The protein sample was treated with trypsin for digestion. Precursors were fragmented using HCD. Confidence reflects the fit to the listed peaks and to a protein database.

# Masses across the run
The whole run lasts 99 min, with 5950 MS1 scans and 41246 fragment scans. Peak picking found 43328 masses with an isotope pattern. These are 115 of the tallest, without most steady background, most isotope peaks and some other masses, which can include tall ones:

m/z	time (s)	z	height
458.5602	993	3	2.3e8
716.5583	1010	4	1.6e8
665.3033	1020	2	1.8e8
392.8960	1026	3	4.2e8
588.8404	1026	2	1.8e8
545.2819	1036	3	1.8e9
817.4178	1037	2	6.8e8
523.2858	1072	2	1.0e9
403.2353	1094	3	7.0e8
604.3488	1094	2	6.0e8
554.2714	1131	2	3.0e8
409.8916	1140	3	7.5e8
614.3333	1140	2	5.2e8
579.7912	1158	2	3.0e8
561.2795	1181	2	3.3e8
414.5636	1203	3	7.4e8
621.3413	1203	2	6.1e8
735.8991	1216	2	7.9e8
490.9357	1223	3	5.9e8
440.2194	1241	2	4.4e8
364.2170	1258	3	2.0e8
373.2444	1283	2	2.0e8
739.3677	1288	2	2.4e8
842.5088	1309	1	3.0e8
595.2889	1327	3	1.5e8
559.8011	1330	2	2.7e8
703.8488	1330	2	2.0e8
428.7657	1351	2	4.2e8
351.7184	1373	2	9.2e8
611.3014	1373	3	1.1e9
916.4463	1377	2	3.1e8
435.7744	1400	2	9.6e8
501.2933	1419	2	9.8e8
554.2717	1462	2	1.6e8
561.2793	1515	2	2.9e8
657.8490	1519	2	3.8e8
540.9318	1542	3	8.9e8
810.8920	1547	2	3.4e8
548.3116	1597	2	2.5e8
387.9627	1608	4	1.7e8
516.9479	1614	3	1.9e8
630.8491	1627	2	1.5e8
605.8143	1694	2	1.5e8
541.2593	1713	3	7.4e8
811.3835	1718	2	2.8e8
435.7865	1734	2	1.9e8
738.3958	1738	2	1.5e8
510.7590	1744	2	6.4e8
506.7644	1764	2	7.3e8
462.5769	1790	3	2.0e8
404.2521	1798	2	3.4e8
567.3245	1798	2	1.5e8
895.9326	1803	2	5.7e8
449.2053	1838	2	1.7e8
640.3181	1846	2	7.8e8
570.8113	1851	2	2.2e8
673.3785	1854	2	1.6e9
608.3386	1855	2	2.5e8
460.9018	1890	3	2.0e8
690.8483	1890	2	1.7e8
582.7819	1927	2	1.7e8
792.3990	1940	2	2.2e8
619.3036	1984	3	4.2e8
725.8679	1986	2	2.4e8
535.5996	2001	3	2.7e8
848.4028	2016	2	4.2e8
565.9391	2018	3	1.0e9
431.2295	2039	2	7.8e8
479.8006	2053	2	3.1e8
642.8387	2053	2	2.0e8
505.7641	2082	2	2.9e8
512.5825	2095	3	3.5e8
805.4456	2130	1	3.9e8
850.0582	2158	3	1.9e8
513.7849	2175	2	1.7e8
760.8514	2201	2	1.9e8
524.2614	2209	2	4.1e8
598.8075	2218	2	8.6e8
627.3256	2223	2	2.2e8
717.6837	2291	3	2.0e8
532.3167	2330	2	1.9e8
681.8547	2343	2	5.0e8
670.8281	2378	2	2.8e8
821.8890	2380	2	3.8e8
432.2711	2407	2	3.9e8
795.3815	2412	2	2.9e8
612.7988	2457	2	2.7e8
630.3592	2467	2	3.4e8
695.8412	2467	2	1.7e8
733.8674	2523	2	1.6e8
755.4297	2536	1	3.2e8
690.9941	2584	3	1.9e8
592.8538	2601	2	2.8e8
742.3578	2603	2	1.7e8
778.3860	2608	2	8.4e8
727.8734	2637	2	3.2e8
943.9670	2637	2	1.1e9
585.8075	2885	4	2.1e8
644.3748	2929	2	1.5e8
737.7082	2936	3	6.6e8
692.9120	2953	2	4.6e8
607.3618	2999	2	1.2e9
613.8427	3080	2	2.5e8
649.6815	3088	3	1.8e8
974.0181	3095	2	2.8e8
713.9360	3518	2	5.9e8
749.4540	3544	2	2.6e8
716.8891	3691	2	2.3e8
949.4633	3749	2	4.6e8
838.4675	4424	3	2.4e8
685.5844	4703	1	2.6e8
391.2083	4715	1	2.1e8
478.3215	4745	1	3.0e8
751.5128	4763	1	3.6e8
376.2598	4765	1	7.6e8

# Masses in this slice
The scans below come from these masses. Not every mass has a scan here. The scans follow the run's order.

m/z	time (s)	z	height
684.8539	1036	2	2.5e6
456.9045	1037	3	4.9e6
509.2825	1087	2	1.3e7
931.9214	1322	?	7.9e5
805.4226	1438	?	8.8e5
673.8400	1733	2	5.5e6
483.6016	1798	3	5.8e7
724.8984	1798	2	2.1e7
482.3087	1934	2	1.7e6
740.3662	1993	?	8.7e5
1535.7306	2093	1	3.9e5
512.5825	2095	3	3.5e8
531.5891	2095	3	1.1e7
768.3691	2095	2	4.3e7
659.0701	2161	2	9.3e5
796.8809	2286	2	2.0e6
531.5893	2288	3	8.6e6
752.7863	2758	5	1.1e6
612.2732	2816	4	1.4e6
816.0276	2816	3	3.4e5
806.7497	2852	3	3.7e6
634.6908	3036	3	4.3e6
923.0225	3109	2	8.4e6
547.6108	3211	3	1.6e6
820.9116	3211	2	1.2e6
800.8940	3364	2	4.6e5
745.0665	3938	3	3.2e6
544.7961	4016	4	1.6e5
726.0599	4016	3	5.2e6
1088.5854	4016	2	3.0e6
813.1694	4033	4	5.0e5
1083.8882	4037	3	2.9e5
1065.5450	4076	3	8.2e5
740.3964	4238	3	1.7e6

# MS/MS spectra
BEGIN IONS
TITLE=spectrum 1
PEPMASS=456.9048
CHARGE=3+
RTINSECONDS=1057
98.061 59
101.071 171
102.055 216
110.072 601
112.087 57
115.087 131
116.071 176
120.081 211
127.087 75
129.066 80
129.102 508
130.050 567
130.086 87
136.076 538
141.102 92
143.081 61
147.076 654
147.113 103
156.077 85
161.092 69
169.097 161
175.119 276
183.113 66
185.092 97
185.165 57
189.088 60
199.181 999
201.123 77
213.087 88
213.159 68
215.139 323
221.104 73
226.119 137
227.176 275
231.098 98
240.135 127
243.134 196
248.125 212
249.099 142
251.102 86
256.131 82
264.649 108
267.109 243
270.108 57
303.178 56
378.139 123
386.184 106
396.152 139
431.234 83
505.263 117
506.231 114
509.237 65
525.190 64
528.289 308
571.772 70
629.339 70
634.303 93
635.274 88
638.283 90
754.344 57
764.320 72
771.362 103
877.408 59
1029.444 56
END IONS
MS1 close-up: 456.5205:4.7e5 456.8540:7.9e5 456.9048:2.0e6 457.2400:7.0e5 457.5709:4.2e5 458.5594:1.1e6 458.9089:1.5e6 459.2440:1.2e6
Candidate: ILLEEHEKETQ (0.99)
Assigned peaks: {"Q immonium": 101.071, "E immonium": 102.055, "H immonium": 110.072, "y1-H2O": 129.066, "y1-NH3": 130.050, "y1": 147.076, "a2": 199.181, "b2": 227.176, "y2-NH3": 231.098, "y2": 248.125, "internal EEH-H2O": 378.139, "y6++": 386.184, "internal EEH": 396.152, "y4": 505.263, "internal LEEH": 509.237, "internal EEHE": 525.190, "y9++": 571.772, "y5": 634.303, "y6-NH3": 754.344, "y6": 771.362, "y8": 1029.444}

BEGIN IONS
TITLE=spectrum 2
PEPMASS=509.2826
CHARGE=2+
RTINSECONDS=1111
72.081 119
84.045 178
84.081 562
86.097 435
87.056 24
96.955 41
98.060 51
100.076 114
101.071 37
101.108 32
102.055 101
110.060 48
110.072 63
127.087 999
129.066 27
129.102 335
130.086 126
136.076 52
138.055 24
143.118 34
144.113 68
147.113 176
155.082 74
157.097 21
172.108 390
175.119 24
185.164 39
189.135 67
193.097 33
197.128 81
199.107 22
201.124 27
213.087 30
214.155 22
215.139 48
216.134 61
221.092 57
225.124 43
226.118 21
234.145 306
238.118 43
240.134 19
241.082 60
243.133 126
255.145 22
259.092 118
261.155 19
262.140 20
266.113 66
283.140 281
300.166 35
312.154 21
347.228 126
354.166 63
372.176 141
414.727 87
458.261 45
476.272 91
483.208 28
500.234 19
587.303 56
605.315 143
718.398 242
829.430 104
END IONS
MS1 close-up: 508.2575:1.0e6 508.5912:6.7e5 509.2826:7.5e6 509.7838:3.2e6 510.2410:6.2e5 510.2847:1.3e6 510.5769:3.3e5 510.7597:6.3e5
Candidate: (+43.01)-KQIEELSK (0.45); K(+43.01)QIEELSK (0.45)
Assigned peaks (top candidate): {"E-H2O immonium": 84.045, "K-NH3 immonium": 84.081, "L/I immonium": 86.097, "Q immonium": 101.071, "K immonium": 101.108, "E immonium": 102.055, "y1-H2O": 129.102, "y1-NH3": 130.086, "a1": 144.113, "y1": 147.113, "b1": 172.108, "y2-H2O": 216.134, "y2": 234.145, "b2-NH3": 283.140, "b2": 300.166, "y3": 347.228, "internal IEE-H2O": 354.166, "internal IEE": 372.176, "y7-H2O++": 414.727, "y4-H2O": 458.261, "y4": 476.272, "internal QIEE": 500.234, "y5-H2O": 587.303, "y5": 605.315, "y6": 718.398, "y7-NH3": 829.430}

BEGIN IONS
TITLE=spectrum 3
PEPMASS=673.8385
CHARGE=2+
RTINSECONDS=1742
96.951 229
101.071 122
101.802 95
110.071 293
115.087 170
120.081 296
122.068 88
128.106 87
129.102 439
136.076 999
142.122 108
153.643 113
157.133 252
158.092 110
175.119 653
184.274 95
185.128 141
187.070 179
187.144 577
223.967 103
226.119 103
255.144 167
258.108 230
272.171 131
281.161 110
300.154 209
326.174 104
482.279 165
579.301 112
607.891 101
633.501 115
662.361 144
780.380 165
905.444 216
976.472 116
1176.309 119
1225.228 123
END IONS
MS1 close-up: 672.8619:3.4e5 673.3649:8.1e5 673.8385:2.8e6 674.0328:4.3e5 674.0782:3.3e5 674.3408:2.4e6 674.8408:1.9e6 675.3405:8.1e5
Candidate: IADAAGADLYNPR (0.99)
Assigned peaks: {"Y immonium": 136.076, "a2": 157.133, "y1-NH3": 158.092, "y1": 175.119, "b2": 185.128, "internal AD": 187.070, "y2-NH3": 255.144, "internal ADA": 258.108, "y2": 272.171, "b3": 300.154, "y5": 662.361, "b9-H2O": 780.380, "y8": 905.444, "y9": 976.472}

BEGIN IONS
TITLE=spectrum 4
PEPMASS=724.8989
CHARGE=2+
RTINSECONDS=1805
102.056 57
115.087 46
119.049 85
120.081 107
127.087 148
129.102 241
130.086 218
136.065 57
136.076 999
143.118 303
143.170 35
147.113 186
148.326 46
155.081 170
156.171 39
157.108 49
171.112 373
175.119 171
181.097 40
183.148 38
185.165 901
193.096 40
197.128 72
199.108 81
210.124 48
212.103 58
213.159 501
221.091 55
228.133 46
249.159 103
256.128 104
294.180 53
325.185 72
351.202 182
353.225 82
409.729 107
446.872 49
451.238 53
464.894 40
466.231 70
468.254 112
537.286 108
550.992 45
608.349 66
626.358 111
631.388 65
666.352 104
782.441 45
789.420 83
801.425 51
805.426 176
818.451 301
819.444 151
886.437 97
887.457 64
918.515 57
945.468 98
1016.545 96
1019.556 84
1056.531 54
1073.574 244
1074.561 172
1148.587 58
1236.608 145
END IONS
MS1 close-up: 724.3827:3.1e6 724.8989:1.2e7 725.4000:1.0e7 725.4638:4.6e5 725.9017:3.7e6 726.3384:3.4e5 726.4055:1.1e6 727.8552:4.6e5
Candidate: VLYGPTPVRDGFK (0.99)
Assigned peaks: {"F immonium": 120.081, "internal GP-CO": 127.087, "y1-H2O": 129.102, "y1-NH3": 130.086, "Y immonium": 136.076, "y1": 147.113, "internal GP": 155.081, "internal PT-CO": 171.112, "internal PT-H2O": 181.097, "a2": 185.165, "internal YG-CO": 193.096, "internal PV": 197.128, "internal PT": 199.108, "b2": 213.159, "internal YG": 221.091, "internal GPT": 256.128, "y2": 294.180, "y3": 351.202, "y7++": 409.729, "y4": 466.231, "internal PVRD": 468.254, "y10++": 537.286, "y12-H2O++": 666.352, "y7-NH3": 801.425, "y7": 818.451, "y9": 1016.545, "y10": 1073.574}

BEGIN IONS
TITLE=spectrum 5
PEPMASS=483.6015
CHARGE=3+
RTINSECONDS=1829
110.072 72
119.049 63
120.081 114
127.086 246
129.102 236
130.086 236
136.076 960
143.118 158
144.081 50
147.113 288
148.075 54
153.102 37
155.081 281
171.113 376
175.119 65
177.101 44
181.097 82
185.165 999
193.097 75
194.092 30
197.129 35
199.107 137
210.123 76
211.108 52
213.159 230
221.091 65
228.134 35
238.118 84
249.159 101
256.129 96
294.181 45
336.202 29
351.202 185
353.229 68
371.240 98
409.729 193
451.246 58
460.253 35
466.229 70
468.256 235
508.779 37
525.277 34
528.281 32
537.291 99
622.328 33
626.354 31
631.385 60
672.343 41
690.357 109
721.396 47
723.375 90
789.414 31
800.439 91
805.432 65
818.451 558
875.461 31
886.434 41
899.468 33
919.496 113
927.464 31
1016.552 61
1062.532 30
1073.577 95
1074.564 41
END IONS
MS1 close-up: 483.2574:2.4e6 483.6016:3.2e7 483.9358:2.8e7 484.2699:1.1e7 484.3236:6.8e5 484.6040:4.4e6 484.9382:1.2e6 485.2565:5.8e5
Same neutral mass as scan 4, at another charge and at about the same time. Recurring here: that scan's y2, y3, y4, y7, y7++, y9, y10 and y10++.
Candidate: VLYGPTPVRDGFK (0.99)
Assigned peaks: {"F immonium": 120.081, "internal GP-CO": 127.086, "y1-H2O": 129.102, "y1-NH3": 130.086, "Y immonium": 136.076, "y1": 147.113, "internal GP": 155.081, "internal PT-CO": 171.113, "internal PT-H2O": 181.097, "a2": 185.165, "internal YG-CO": 193.097, "internal PV": 197.129, "internal PT": 199.107, "b2": 213.159, "internal YG": 221.091, "internal GPT-H2O": 238.118, "internal GPT": 256.129, "y2": 294.181, "y3": 351.202, "internal PVR": 353.229, "y7++": 409.729, "y8-H2O++": 451.246, "y8++": 460.253, "y4": 466.229, "internal PVRD": 468.256, "y9++": 508.779, "internal PVRDG": 525.277, "y10-H2O++": 528.281, "y10++": 537.291, "y5": 622.328, "internal PVRDGF": 672.343, "y6": 721.396, "y7-H2O": 800.439, "y7": 818.451, "y8": 919.496, "y9": 1016.552, "y10": 1073.577}

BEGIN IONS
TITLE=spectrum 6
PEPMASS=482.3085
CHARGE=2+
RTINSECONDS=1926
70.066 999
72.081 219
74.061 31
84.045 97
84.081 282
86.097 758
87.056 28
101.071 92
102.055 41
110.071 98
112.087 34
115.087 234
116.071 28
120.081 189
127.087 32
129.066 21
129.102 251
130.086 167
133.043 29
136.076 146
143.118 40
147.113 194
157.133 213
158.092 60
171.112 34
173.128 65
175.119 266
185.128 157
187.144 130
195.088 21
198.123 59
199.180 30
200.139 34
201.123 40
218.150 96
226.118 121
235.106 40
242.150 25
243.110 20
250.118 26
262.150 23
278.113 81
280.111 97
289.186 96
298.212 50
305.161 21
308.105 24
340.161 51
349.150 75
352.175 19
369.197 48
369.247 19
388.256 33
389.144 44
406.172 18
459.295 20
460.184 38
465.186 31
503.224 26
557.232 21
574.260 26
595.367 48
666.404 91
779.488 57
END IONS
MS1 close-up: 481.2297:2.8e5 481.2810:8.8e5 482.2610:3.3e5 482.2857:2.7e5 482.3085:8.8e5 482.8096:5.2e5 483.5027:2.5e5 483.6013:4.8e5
Candidate: AIIAILGHR (0.99)
Assigned peaks: {"L/I immonium": 86.097, "H immonium": 110.071, "R-NH3 immonium": 112.087, "a2": 157.133, "y1-NH3": 158.092, "y1": 175.119, "b2": 185.128, "b3": 298.212, "y3-NH3": 352.175, "y3": 369.197, "b4": 369.247, "y5": 595.367, "y6": 666.404, "y7": 779.488}

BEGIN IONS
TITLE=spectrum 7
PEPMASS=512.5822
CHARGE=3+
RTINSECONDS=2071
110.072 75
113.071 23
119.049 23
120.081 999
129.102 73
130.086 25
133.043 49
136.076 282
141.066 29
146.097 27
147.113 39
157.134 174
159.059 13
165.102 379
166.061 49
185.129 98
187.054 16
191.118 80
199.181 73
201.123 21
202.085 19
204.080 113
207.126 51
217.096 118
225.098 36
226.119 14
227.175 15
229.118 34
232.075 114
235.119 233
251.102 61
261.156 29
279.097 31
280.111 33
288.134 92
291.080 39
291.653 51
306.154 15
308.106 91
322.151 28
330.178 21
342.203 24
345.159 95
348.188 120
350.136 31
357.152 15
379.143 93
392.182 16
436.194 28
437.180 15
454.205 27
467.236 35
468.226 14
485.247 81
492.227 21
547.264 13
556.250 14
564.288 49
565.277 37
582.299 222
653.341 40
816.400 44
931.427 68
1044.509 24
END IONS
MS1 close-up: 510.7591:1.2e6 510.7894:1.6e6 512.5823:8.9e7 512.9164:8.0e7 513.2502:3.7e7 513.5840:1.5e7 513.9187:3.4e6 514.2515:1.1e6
Candidate: FC(+57.02)ALIDYAPHSNK (0.99)
Assigned peaks: {"H immonium": 110.072, "F immonium": 120.081, "y1-H2O": 129.102, "y1-NH3": 130.086, "C(cam) immonium": 133.043, "Y immonium": 136.076, "y1": 147.113, "internal AL-CO": 157.134, "internal AL": 185.129, "internal LI-CO": 199.181, "internal ID-CO": 201.123, "internal C(+57.02)A-CO": 204.080, "internal HS": 225.098, "internal LI": 227.175, "internal ID": 229.118, "internal C(+57.02)A": 232.075, "internal PH": 235.119, "internal DY-CO": 251.102, "y2": 261.156, "internal DY": 279.097, "a2": 280.111, "y5++": 291.653, "internal APH": 306.154, "b2": 308.106, "internal PHS": 322.151, "y3-H2O": 330.178, "internal LID": 342.203, "internal C(+57.02)AL": 345.159, "y3": 348.188, "internal DYA": 350.136, "b3": 379.143, "internal IDY": 392.182, "internal PHSN": 436.194, "y4-H2O": 467.236, "y4": 485.247, "b4": 492.227, "y5-H2O": 564.288, "y5-NH3": 565.277, "y5": 582.299, "y6": 653.341, "y7": 816.400, "y8": 931.427, "y9": 1044.509}

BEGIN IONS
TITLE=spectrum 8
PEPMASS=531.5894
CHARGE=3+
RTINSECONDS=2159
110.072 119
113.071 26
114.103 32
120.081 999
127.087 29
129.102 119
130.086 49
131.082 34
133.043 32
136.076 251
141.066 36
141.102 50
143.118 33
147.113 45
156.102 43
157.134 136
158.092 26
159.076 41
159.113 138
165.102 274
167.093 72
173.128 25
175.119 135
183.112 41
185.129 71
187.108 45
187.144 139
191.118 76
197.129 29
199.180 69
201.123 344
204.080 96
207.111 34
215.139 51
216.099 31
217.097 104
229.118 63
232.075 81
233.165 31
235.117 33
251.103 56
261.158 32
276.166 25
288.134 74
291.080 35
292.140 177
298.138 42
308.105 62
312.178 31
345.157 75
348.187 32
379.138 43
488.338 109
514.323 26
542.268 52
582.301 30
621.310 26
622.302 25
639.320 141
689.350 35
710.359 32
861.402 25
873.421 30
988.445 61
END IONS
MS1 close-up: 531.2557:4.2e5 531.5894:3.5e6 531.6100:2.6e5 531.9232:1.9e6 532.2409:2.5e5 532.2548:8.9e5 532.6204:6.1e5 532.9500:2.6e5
Compared with scan 7, the neutral mass is about 57.02 Da heavier. The peaks in common include that scan's b2, y1, y2 and y3. Moved by the same mass: scan 7's y4 to 542.268, y5 to 639.320, y6 to 710.359, y7 to 873.421, y8 to 988.445.
Candidate: FC(+57.02)ALIDYAPH(+57.02)SNK (0.75)
Assigned peaks: {"H immonium": 110.072, "F immonium": 120.081, "y1-H2O": 129.102, "y1-NH3": 130.086, "y2++": 131.082, "C(cam) immonium": 133.043, "Y immonium": 136.076, "y1": 147.113, "y2": 261.158, "b2": 308.105, "internal C(+57.02)AL": 345.157, "y3": 348.187, "y4": 542.268, "y5-H2O": 621.310, "y5": 639.320, "y6": 710.359, "y7": 873.421, "y8": 988.445}

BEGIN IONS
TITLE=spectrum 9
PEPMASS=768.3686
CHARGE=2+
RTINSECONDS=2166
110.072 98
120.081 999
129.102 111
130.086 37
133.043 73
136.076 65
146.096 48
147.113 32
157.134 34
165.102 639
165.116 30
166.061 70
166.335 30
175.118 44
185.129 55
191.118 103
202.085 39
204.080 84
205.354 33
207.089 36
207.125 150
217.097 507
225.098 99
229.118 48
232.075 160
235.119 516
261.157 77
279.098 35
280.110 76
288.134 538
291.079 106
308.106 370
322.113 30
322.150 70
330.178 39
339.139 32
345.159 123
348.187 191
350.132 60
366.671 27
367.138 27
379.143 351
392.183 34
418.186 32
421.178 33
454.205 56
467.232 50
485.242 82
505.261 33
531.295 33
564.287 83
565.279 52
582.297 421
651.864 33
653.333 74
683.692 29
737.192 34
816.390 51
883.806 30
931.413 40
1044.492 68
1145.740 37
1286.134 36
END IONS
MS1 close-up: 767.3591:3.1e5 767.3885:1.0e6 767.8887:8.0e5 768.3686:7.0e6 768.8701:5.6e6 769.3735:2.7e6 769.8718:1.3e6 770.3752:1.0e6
The same neutral mass as scan 7, in a different charge state, but 2 min later. Recurring here: scan 7's y2, y3, y4, y5, y6, y7, y8 and y9.
Candidate: FC(+57.02)ALIDYAPHSNK (0.99)
Assigned peaks: {"H immonium": 110.072, "F immonium": 120.081, "y1-H2O": 129.102, "y1-NH3": 130.086, "C(cam) immonium": 133.043, "Y immonium": 136.076, "y1": 147.113, "internal AL-CO": 157.134, "internal AL": 185.129, "internal C(+57.02)A-CO": 204.080, "internal HS-H2O": 207.089, "internal PH-CO": 207.125, "internal HS": 225.098, "internal ID": 229.118, "internal C(+57.02)A": 232.075, "internal PH": 235.119, "y2": 261.157, "internal DY": 279.098, "a2": 280.110, "b2": 308.106, "internal PHS": 322.150, "y3-H2O": 330.178, "internal HSN": 339.139, "internal C(+57.02)AL": 345.159, "y3": 348.187, "internal DYA": 350.132, "b3": 379.143, "internal IDY": 392.183, "y4-H2O": 467.232, "y4": 485.242, "internal LIDY": 505.261, "y5-H2O": 564.287, "y5-NH3": 565.279, "y5": 582.297, "y6": 653.333, "y7": 816.390, "y8": 931.413, "y9": 1044.492}

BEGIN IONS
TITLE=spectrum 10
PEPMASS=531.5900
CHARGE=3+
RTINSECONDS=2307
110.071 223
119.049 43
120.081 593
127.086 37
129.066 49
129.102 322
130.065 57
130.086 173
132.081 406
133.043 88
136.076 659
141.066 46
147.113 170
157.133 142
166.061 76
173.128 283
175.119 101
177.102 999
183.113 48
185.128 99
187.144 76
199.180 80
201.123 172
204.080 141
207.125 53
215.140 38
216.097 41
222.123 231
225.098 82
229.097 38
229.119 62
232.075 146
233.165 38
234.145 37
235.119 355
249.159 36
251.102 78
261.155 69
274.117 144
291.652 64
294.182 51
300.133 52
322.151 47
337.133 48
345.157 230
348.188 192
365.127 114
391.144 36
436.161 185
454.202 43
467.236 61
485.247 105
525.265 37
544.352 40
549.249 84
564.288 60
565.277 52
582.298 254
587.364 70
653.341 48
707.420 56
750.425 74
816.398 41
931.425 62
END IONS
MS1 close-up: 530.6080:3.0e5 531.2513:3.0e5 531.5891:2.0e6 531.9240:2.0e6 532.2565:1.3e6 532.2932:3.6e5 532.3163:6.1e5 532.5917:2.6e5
Compared with scan 7, the neutral mass is about 57.02 Da heavier. Shared peaks include scan 7's y2, y3, y4, y5, y5++, y6, y7 and y8. Shifted by that mass: scan 7's b2 to 365.127, b3 to 436.161, b4 to 549.249.
Candidate: (+57.02)-FC(+57.02)ALIDYAPHSNK (0.90)
Assigned peaks: {"H immonium": 110.071, "F immonium": 120.081, "y1-H2O": 129.102, "y1-NH3": 130.086, "C(cam) immonium": 133.043, "Y immonium": 136.076, "y1": 147.113, "internal AL-CO": 157.133, "a1": 177.102, "internal AL": 185.128, "internal ID-CO": 201.123, "internal C(+57.02)A-CO": 204.080, "internal PH-CO": 207.125, "internal HS": 225.098, "internal ID": 229.119, "internal C(+57.02)A": 232.075, "internal PH": 235.119, "y2": 261.155, "y5++": 291.652, "internal PHS": 322.151, "a2": 337.133, "internal C(+57.02)AL": 345.157, "y3": 348.188, "b2": 365.127, "b3": 436.161, "y4-H2O": 467.236, "y4": 485.247, "b4": 549.249, "y5-H2O": 564.288, "y5-NH3": 565.277, "y5": 582.298, "y6": 653.341, "y7": 816.398, "y8": 931.425}

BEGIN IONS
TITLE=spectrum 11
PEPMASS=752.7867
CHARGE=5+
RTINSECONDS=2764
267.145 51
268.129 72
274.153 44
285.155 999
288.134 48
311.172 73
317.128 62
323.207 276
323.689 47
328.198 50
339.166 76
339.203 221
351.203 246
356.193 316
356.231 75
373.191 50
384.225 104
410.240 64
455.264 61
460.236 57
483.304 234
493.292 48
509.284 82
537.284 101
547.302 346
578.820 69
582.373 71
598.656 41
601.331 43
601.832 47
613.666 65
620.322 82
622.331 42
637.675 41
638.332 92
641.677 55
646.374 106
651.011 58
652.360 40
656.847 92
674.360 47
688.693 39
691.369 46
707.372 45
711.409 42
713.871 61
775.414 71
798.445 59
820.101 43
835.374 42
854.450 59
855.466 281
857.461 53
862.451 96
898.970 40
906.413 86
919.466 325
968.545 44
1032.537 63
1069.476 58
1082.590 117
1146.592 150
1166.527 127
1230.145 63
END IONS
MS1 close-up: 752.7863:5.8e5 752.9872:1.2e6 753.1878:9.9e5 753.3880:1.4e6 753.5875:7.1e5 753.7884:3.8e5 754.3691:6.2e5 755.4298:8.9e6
Candidate: no peptide assigned

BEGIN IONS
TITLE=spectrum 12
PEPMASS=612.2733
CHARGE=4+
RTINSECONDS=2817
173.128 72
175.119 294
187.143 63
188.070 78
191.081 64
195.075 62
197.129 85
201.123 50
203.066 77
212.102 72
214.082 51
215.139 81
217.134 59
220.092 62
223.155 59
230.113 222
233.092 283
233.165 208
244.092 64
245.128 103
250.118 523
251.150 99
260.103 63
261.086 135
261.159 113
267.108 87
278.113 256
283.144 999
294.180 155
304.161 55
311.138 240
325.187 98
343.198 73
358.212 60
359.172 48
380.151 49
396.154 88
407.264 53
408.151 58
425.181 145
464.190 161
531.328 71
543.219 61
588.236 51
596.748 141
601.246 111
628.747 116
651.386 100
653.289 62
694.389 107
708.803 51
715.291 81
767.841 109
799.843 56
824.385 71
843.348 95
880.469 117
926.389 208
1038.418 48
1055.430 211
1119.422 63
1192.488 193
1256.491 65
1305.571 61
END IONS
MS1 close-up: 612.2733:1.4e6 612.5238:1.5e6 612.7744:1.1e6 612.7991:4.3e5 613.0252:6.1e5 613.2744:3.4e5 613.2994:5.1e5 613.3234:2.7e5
Candidate: FYNYFLTQLHEM(+15.99)QNHC(+57.02)ER (0.99)
Assigned peaks: {"y1": 175.119, "a2": 283.144, "y2": 304.161, "b2": 311.138, "internal LTQ-H2O": 325.187, "internal LTQ": 343.198, "b3-NH3": 408.151, "b3": 425.181, "y3": 464.190, "b4": 588.236, "y9-CH4SO++": 596.748, "y4": 601.246, "y9++": 628.747, "y5": 715.291, "y12-CH4SO++": 767.841, "y12++": 799.843, "y6": 843.348, "y7-CH4SO": 926.389, "y8-CH4SO": 1055.430, "y8": 1119.422, "y9-CH4SO": 1192.488, "y9": 1256.491, "y10-CH4SO": 1305.571}

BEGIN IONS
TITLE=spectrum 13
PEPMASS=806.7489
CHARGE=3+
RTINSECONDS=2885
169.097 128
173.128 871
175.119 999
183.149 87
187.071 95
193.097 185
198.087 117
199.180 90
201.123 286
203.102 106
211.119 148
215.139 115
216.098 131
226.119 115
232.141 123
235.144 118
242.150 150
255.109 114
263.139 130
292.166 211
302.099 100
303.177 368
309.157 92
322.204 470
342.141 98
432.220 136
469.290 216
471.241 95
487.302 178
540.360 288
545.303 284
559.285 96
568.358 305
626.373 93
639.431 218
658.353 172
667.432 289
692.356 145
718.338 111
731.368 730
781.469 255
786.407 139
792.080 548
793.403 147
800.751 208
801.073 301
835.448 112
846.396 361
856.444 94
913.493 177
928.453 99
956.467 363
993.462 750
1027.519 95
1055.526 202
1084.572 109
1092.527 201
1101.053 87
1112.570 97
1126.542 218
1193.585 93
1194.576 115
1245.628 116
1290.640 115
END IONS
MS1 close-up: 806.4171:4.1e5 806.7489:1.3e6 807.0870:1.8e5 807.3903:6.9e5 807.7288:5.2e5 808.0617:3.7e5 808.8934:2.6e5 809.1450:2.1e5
Candidate: ARLQVVNC(+57.02)NGNTVFDGKLEAGR (0.99)
Assigned peaks: {"y1": 175.119, "b2-NH3": 211.119, "y2": 232.141, "b4++": 235.144, "y3": 303.177, "y4": 432.220, "b4": 469.290, "a5": 540.360, "y5": 545.303, "b5": 568.358, "a6": 639.431, "b6": 667.432, "b7": 781.469, "prec-H2O+++": 800.751, "prec-NH3+++": 801.073, "b17-H2O++": 928.453, "b9": 1055.526, "a10": 1084.572, "b10": 1112.570}

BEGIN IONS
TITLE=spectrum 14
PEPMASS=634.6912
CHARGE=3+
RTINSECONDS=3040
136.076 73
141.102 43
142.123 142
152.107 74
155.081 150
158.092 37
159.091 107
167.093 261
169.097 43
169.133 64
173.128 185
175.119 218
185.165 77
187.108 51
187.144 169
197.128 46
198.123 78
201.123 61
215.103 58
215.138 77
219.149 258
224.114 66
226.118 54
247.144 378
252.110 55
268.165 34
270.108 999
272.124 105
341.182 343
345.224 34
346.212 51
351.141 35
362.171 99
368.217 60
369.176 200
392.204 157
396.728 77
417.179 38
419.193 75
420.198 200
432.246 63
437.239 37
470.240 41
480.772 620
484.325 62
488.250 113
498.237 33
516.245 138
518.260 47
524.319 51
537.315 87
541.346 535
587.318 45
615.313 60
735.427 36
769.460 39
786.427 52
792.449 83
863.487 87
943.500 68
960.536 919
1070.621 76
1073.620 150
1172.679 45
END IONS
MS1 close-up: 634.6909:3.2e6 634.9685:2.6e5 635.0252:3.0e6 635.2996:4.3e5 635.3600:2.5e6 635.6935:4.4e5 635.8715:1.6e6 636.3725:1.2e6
Candidate: LTPGDVFVIPAGH(+57.02)PVAVR (0.90)
Assigned peaks: {"y1-NH3": 158.092, "y1": 175.119, "a2": 187.144, "b2-H2O": 197.128, "b2": 215.138, "internal PAG": 226.118, "internal PVA": 268.165, "internal PGD": 270.108, "internal GDV": 272.124, "y3": 345.224, "internal VFV": 346.212, "internal DVF": 362.171, "y6++": 368.217, "internal PGDV": 369.176, "y7++": 396.728, "internal GDVF": 419.193, "internal PAGH(+57.02)": 420.198, "y8++": 432.246, "y9++": 480.772, "internal PGDVF": 516.245, "y5-NH3": 524.319, "y10++": 537.315, "y5": 541.346, "internal PGDVFV": 615.313, "y6": 735.427, "y7": 792.449, "y8": 863.487, "y9": 960.536, "y10": 1073.620}

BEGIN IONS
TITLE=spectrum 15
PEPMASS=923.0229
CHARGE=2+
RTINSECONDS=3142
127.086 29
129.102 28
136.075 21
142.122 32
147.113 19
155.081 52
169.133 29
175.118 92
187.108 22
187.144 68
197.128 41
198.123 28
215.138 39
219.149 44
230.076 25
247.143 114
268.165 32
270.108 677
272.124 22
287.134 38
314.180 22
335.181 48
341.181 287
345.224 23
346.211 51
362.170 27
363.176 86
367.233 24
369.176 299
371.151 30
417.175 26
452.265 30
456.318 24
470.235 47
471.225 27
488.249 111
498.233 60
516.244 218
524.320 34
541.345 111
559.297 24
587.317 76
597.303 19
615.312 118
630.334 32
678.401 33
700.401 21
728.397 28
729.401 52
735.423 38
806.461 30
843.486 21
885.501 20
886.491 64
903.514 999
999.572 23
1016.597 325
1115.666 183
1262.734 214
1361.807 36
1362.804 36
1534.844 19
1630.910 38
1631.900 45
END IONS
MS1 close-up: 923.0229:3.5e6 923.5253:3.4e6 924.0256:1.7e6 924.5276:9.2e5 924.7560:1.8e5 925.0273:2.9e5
Against scan 14, the neutral mass is about 57.02 Da lighter. The peaks in common include scan 14's b2, y1, y3 and y5. Moved by the same mass, divided by the ion's charge: scan 14's y6 to 678.401, y7 to 735.423, y8 to 806.461, y9 to 903.514, y9++ to 452.265.
Candidate: LTPGDVFVIPAGHPVAVR (0.99)
Assigned peaks: {"internal PG-CO": 127.086, "internal PG": 155.081, "y1": 175.118, "a2": 187.144, "b2-H2O": 197.128, "b2": 215.138, "internal VF-CO": 219.149, "internal VF": 247.143, "internal PVA": 268.165, "internal PGD": 270.108, "internal GDV": 272.124, "y3": 345.224, "internal VFV": 346.211, "internal DVF": 362.170, "internal PAGH": 363.176, "internal PVAV": 367.233, "internal PGDV": 369.176, "y9++": 452.265, "internal PGDVF": 516.244, "y5-NH3": 524.320, "y5": 541.345, "internal PAGHPV": 559.297, "internal PGDVFV": 615.312, "y6": 678.401, "y7": 735.423, "y8": 806.461, "y9-NH3": 886.491, "y9": 903.514, "y10-NH3": 999.572, "y10": 1016.597, "y11": 1115.666, "y12": 1262.734, "y13": 1361.807, "y13 M+1": 1362.804, "y16": 1630.910, "y16 M+1": 1631.900}

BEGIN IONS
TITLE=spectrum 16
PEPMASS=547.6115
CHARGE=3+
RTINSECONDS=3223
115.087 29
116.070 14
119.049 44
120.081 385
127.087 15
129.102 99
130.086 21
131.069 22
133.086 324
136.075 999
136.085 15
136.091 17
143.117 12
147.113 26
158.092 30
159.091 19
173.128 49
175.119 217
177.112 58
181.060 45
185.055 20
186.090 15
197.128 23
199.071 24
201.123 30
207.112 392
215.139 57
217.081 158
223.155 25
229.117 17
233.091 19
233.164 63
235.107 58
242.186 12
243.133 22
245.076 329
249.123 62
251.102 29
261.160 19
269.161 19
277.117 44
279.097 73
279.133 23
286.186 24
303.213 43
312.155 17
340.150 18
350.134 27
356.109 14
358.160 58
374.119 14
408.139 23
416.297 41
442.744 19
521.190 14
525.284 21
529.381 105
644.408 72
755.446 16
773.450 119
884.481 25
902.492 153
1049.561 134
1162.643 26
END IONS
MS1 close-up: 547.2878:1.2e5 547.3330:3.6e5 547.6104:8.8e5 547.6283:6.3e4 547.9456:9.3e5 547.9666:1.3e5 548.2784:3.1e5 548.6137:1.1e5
Candidate: AYDELFEEDLLKR (0.99)
Assigned peaks: {"F immonium": 120.081, "Y immonium": 136.075, "y1-NH3": 158.092, "y1": 175.119, "internal DL-CO": 201.123, "a2": 207.112, "internal EL-CO": 215.139, "internal DE-CO": 217.081, "internal DL": 229.117, "internal LF-CO": 233.164, "b2": 235.107, "internal LK": 242.186, "internal EL": 243.133, "internal DE": 245.076, "internal FE-CO": 249.123, "internal YD-CO": 251.102, "internal LF": 261.160, "internal FE": 277.117, "internal YD": 279.097, "y2-NH3": 286.186, "y2": 303.213, "internal DEL-H2O": 340.150, "b3": 350.134, "internal EED-H2O": 356.109, "internal DEL": 358.160, "internal EED": 374.119, "internal YDE": 408.139, "y3": 416.297, "y7-H2O++": 442.744, "internal FEED": 521.190, "y8++": 525.284, "y4": 529.381, "y5": 644.408, "y6-H2O": 755.446, "y6": 773.450, "y7-H2O": 884.481, "y7": 902.492, "y8": 1049.561, "y9": 1162.643}

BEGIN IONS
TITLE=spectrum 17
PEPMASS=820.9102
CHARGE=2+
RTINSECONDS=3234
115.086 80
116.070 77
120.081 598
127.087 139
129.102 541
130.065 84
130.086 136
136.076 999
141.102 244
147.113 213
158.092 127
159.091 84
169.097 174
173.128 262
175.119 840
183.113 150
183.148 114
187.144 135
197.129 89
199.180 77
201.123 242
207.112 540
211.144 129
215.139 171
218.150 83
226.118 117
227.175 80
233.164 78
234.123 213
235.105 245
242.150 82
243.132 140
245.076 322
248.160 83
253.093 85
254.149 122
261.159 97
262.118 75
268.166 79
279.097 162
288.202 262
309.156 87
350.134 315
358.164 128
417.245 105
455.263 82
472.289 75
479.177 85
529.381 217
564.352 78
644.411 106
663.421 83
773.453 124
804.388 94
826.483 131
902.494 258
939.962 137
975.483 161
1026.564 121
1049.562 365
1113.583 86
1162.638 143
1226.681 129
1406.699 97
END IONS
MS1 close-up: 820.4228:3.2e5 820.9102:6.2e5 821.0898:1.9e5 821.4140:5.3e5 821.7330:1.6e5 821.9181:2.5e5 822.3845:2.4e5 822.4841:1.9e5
The same neutral mass as scan 16, in a different charge state and at about the same time. The peaks in common include that scan's b3, y1, y4, y5, y6, y7, y8 and y9.
Candidate: AYDELFEEDLLKR (0.99)
Assigned peaks: {"F immonium": 120.081, "Y immonium": 136.076, "y1-NH3": 158.092, "y1": 175.119, "internal LL-CO": 199.180, "a2": 207.112, "internal EL-CO": 215.139, "internal LL": 227.175, "internal LF-CO": 233.164, "b2": 235.105, "internal EL": 243.132, "internal DE": 245.076, "internal LF": 261.159, "internal YD": 279.097, "b3": 350.134, "b4": 479.177, "y4": 529.381, "y5": 644.411, "y6": 773.453, "y7": 902.494, "y8": 1049.562, "y9": 1162.638, "y11": 1406.699}

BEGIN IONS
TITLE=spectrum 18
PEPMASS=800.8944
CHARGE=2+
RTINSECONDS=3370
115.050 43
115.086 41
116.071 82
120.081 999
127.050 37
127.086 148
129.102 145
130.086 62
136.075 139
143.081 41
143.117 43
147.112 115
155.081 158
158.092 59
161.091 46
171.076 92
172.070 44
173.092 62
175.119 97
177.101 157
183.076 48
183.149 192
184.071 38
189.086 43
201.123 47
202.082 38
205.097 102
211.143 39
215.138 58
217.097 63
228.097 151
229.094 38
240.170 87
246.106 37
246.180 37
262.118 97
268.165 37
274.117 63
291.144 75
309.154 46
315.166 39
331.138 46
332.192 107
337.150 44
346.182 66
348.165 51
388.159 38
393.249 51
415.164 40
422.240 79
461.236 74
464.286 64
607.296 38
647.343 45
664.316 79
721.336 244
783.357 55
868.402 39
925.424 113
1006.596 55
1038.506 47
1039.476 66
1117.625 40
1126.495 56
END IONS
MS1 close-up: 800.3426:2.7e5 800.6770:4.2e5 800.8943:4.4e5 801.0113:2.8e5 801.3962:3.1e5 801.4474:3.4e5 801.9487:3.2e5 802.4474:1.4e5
Candidate: STGFGLIYDSVENAK (0.99)
Assigned peaks: {"F immonium": 120.081, "y1-H2O": 129.102, "y1-NH3": 130.086, "Y immonium": 136.075, "y1": 147.112, "a2": 161.091, "b2-H2O": 171.076, "b2": 189.086, "y2-NH3": 201.123, "b3-H2O": 228.097, "b3": 246.106, "internal GFG": 262.118, "y3-NH3": 315.166, "y3": 332.192, "y4": 461.236, "y6": 647.343, "y8": 925.424, "y9": 1038.506}

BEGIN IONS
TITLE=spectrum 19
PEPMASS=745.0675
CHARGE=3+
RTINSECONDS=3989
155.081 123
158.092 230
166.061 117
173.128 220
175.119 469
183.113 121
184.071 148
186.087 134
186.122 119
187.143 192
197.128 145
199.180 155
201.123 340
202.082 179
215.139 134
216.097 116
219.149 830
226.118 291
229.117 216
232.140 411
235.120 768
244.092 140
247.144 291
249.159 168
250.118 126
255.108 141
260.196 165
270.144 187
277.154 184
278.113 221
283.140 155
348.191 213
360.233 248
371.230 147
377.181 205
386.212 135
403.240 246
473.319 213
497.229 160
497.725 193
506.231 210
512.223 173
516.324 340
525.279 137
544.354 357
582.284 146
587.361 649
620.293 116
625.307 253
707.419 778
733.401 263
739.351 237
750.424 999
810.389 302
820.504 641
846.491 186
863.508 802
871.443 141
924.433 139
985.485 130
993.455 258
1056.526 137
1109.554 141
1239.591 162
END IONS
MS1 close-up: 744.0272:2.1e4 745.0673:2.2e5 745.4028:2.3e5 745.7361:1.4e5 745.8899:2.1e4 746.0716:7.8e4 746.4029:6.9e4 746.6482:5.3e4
Candidate: K(+57.02)NPQLQDLDIFVNYVEIK (0.30); (+57.02)-KNPQLQDLDIFVNYVEIK (0.10)
Assigned peaks (top candidate): {"y2": 260.196, "b2-NH3": 283.140, "y3-H2O": 371.230, "b4": 525.279, "b9": 1109.554}

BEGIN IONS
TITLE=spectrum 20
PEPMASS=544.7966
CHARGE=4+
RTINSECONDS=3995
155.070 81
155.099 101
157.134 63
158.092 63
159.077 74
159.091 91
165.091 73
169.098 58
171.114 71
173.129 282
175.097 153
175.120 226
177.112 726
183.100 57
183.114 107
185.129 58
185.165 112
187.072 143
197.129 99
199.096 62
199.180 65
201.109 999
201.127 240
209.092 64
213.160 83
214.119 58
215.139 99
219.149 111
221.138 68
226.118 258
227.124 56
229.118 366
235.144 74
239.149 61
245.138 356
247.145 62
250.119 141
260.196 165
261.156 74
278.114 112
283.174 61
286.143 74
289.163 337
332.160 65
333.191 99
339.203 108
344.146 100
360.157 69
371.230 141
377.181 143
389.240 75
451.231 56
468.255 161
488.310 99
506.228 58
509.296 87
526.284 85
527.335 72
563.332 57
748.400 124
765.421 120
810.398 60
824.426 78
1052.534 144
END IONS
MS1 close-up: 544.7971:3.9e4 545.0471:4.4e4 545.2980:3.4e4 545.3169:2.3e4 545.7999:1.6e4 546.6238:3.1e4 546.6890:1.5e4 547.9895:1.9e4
Candidate: KNPQLQDLDIFVNYVEIK (0.90)
Assigned peaks: {"b2-NH3": 226.118, "y2": 260.196, "y3-H2O": 371.230, "y3": 389.240, "b4-NH3": 451.231, "b4": 468.255, "y4": 488.310, "b5-H2O": 563.332, "y6-NH3": 748.400, "y6": 765.421, "b7": 824.426, "b9": 1052.534}

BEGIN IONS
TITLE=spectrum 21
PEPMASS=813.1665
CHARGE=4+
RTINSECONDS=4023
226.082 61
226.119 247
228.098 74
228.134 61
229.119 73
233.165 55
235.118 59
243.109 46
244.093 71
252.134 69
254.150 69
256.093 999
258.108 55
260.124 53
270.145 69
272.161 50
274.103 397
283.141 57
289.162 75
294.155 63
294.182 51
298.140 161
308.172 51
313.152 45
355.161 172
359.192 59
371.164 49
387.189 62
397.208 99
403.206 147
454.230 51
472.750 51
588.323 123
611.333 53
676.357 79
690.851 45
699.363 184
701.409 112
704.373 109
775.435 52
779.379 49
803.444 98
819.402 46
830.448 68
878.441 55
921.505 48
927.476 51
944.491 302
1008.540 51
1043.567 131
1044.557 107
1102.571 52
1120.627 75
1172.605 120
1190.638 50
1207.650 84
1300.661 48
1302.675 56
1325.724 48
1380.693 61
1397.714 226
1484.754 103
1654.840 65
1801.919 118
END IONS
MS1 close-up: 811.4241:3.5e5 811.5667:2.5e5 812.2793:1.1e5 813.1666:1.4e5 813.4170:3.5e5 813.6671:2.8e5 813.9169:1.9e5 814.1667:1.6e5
Candidate: DSAISATPAEVLGHVFGLSPQEVNELK(+57.02)NNR (0.90)
Assigned peaks: {"internal NE-H2O": 226.082, "internal PQ": 226.119, "internal EV": 229.119, "internal NE": 244.093, "internal ATP-H2O": 252.134, "internal SAI-H2O": 254.150, "b3-H2O": 256.093, "internal QE": 258.108, "internal SAT": 260.124, "internal ATP": 270.145, "internal SAI": 272.161, "b3": 274.103, "y2": 289.162, "internal GHV": 294.155, "internal PAE": 298.140, "internal LGH": 308.172, "internal SPQ": 313.152, "internal PQE": 355.161, "a4": 359.192, "b4": 387.189, "internal PAEV": 397.208, "y3": 403.206, "internal PQEV": 454.230, "y7++": 472.750, "y4": 588.323, "y11-NH3++": 690.851, "y11++": 699.363, "y5": 701.409, "y6": 830.448, "y7-NH3": 927.476, "y7": 944.491, "y8": 1043.567, "y9": 1172.605, "y10": 1300.661, "y23++": 1302.675, "y11-NH3": 1380.693, "y11": 1397.714, "y12": 1484.754, "y14": 1654.840, "y15": 1801.919}

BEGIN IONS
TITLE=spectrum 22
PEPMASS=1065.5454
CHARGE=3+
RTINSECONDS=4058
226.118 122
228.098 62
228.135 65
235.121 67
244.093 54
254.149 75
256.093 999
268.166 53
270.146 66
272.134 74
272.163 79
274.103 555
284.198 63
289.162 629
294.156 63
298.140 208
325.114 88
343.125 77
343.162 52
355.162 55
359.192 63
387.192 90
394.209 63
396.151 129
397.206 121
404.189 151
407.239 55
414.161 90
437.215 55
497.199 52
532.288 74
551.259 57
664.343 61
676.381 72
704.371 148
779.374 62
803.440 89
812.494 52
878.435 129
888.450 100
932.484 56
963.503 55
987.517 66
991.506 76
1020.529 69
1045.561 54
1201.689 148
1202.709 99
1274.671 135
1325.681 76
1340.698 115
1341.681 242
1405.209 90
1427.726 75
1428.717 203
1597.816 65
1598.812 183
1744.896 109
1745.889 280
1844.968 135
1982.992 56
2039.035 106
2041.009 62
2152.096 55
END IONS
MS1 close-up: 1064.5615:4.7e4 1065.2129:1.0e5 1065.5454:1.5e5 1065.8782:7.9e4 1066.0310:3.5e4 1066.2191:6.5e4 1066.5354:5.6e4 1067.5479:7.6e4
Candidate: DSAISATPAEVLGHVFGLSPQEVNELKN(+0.98)NR picked at isotope +1 (0.85)
Assigned peaks: {"internal PQ": 226.118, "internal NE": 244.093, "internal SAI-H2O": 254.149, "b3-H2O": 256.093, "internal ATP": 270.146, "y2-NH3": 272.134, "internal SAI": 272.163, "b3": 274.103, "y2": 289.162, "internal GHV": 294.156, "internal PAE": 298.140, "internal EVN": 343.162, "internal PQE": 355.162, "a4": 359.192, "b4": 387.192, "internal PAEV": 397.206, "y3": 404.189, "internal VLGH": 407.239, "y4": 532.288, "y7": 888.450, "y8": 987.517, "y17++": 991.506, "y23++": 1274.671, "y11": 1341.681, "y12": 1428.717, "y14": 1598.812, "y15": 1745.889, "y16": 1844.968, "y18": 2039.035, "y19": 2152.096}

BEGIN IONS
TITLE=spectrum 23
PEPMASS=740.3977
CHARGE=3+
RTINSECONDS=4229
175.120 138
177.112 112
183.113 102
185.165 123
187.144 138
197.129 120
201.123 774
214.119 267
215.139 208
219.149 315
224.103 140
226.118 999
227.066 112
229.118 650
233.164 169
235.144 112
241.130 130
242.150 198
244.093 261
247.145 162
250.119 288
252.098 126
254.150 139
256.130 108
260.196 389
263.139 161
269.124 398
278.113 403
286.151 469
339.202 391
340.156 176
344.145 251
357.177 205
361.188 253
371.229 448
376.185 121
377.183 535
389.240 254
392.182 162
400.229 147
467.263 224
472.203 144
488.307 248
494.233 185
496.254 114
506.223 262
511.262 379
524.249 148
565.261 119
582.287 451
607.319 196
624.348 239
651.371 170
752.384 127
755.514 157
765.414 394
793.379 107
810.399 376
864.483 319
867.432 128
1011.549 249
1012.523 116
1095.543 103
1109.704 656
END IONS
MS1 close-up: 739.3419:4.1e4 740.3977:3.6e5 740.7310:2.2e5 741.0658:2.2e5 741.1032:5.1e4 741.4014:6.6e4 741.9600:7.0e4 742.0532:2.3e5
Relative to scan 20, this peptide measures about 43.01 Da heavier. The peaks in common include that scan's y2, y3, y4 and y6. Shifted by that mass: scan 20's b4 to 511.262, b7 to 867.432, b9 to 1095.543.
Candidate: K(+43.01)NPQLQDLDIFVNYVEIK (0.80); (+43.01)-KNPQLQDLDIFVNYVEIK (0.10)
Assigned peaks (top candidate): {"y2": 260.196, "b2-NH3": 269.124, "b2": 286.151, "internal PQL": 339.202, "internal DLD": 344.145, "internal LQD": 357.177, "internal FVN": 361.188, "y3-H2O": 371.229, "internal DIF": 376.185, "internal VNY": 377.183, "y3": 389.240, "internal YVE": 392.182, "internal PQLQ": 467.263, "internal QDLD": 472.203, "y4": 488.307, "b4-NH3": 494.233, "internal NYVE": 506.223, "b4": 511.262, "internal FVNY": 524.249, "internal PQLQD": 582.287, "b5-NH3": 607.319, "b5": 624.348, "y5": 651.371, "y6": 765.414, "y7": 864.483, "b7": 867.432, "y8": 1011.549, "b9": 1095.543}

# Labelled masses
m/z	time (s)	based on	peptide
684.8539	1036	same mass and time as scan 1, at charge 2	ILLEEHEKETQ
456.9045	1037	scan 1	ILLEEHEKETQ
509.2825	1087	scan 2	(+43.01)-KQIEELSK (site uncertain)
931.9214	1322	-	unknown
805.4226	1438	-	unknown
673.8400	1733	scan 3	IADAAGADLYNPR
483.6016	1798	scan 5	VLYGPTPVRDGFK
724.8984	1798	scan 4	VLYGPTPVRDGFK
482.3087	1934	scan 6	AIIAILGHR
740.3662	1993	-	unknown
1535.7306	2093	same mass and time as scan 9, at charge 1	FC(+57.02)ALIDYAPHSNK
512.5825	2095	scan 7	FC(+57.02)ALIDYAPHSNK
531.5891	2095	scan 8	FC(+57.02)ALIDYAPH(+57.02)SNK (uncertain)
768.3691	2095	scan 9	FC(+57.02)ALIDYAPHSNK
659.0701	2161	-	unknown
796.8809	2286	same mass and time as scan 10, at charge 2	(+57.02)-FC(+57.02)ALIDYAPHSNK
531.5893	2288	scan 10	(+57.02)-FC(+57.02)ALIDYAPHSNK
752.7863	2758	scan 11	unknown
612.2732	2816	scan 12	FYNYFLTQLHEM(+15.99)QNHC(+57.02)ER
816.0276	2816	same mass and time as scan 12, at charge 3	FYNYFLTQLHEM(+15.99)QNHC(+57.02)ER
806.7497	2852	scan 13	ARLQVVNC(+57.02)NGNTVFDGKLEAGR
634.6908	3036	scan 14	LTPGDVFVIPAGH(+57.02)PVAVR
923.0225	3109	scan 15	LTPGDVFVIPAGHPVAVR
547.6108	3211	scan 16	AYDELFEEDLLKR
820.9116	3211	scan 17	AYDELFEEDLLKR
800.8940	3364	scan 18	STGFGLIYDSVENAK
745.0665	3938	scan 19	K(+57.02)NPQLQDLDIFVNYVEIK (only a guess)
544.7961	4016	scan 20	KNPQLQDLDIFVNYVEIK
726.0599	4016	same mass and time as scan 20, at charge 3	KNPQLQDLDIFVNYVEIK
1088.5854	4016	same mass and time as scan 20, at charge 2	KNPQLQDLDIFVNYVEIK
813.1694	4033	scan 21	DSAISATPAEVLGHVFGLSPQEVNELK(+57.02)NNR
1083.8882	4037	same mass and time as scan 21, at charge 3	DSAISATPAEVLGHVFGLSPQEVNELK(+57.02)NNR
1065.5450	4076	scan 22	DSAISATPAEVLGHVFGLSPQEVNELKN(+0.98)NR picked at isotope +1
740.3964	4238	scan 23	K(+43.01)NPQLQDLDIFVNYVEIK (site uncertain)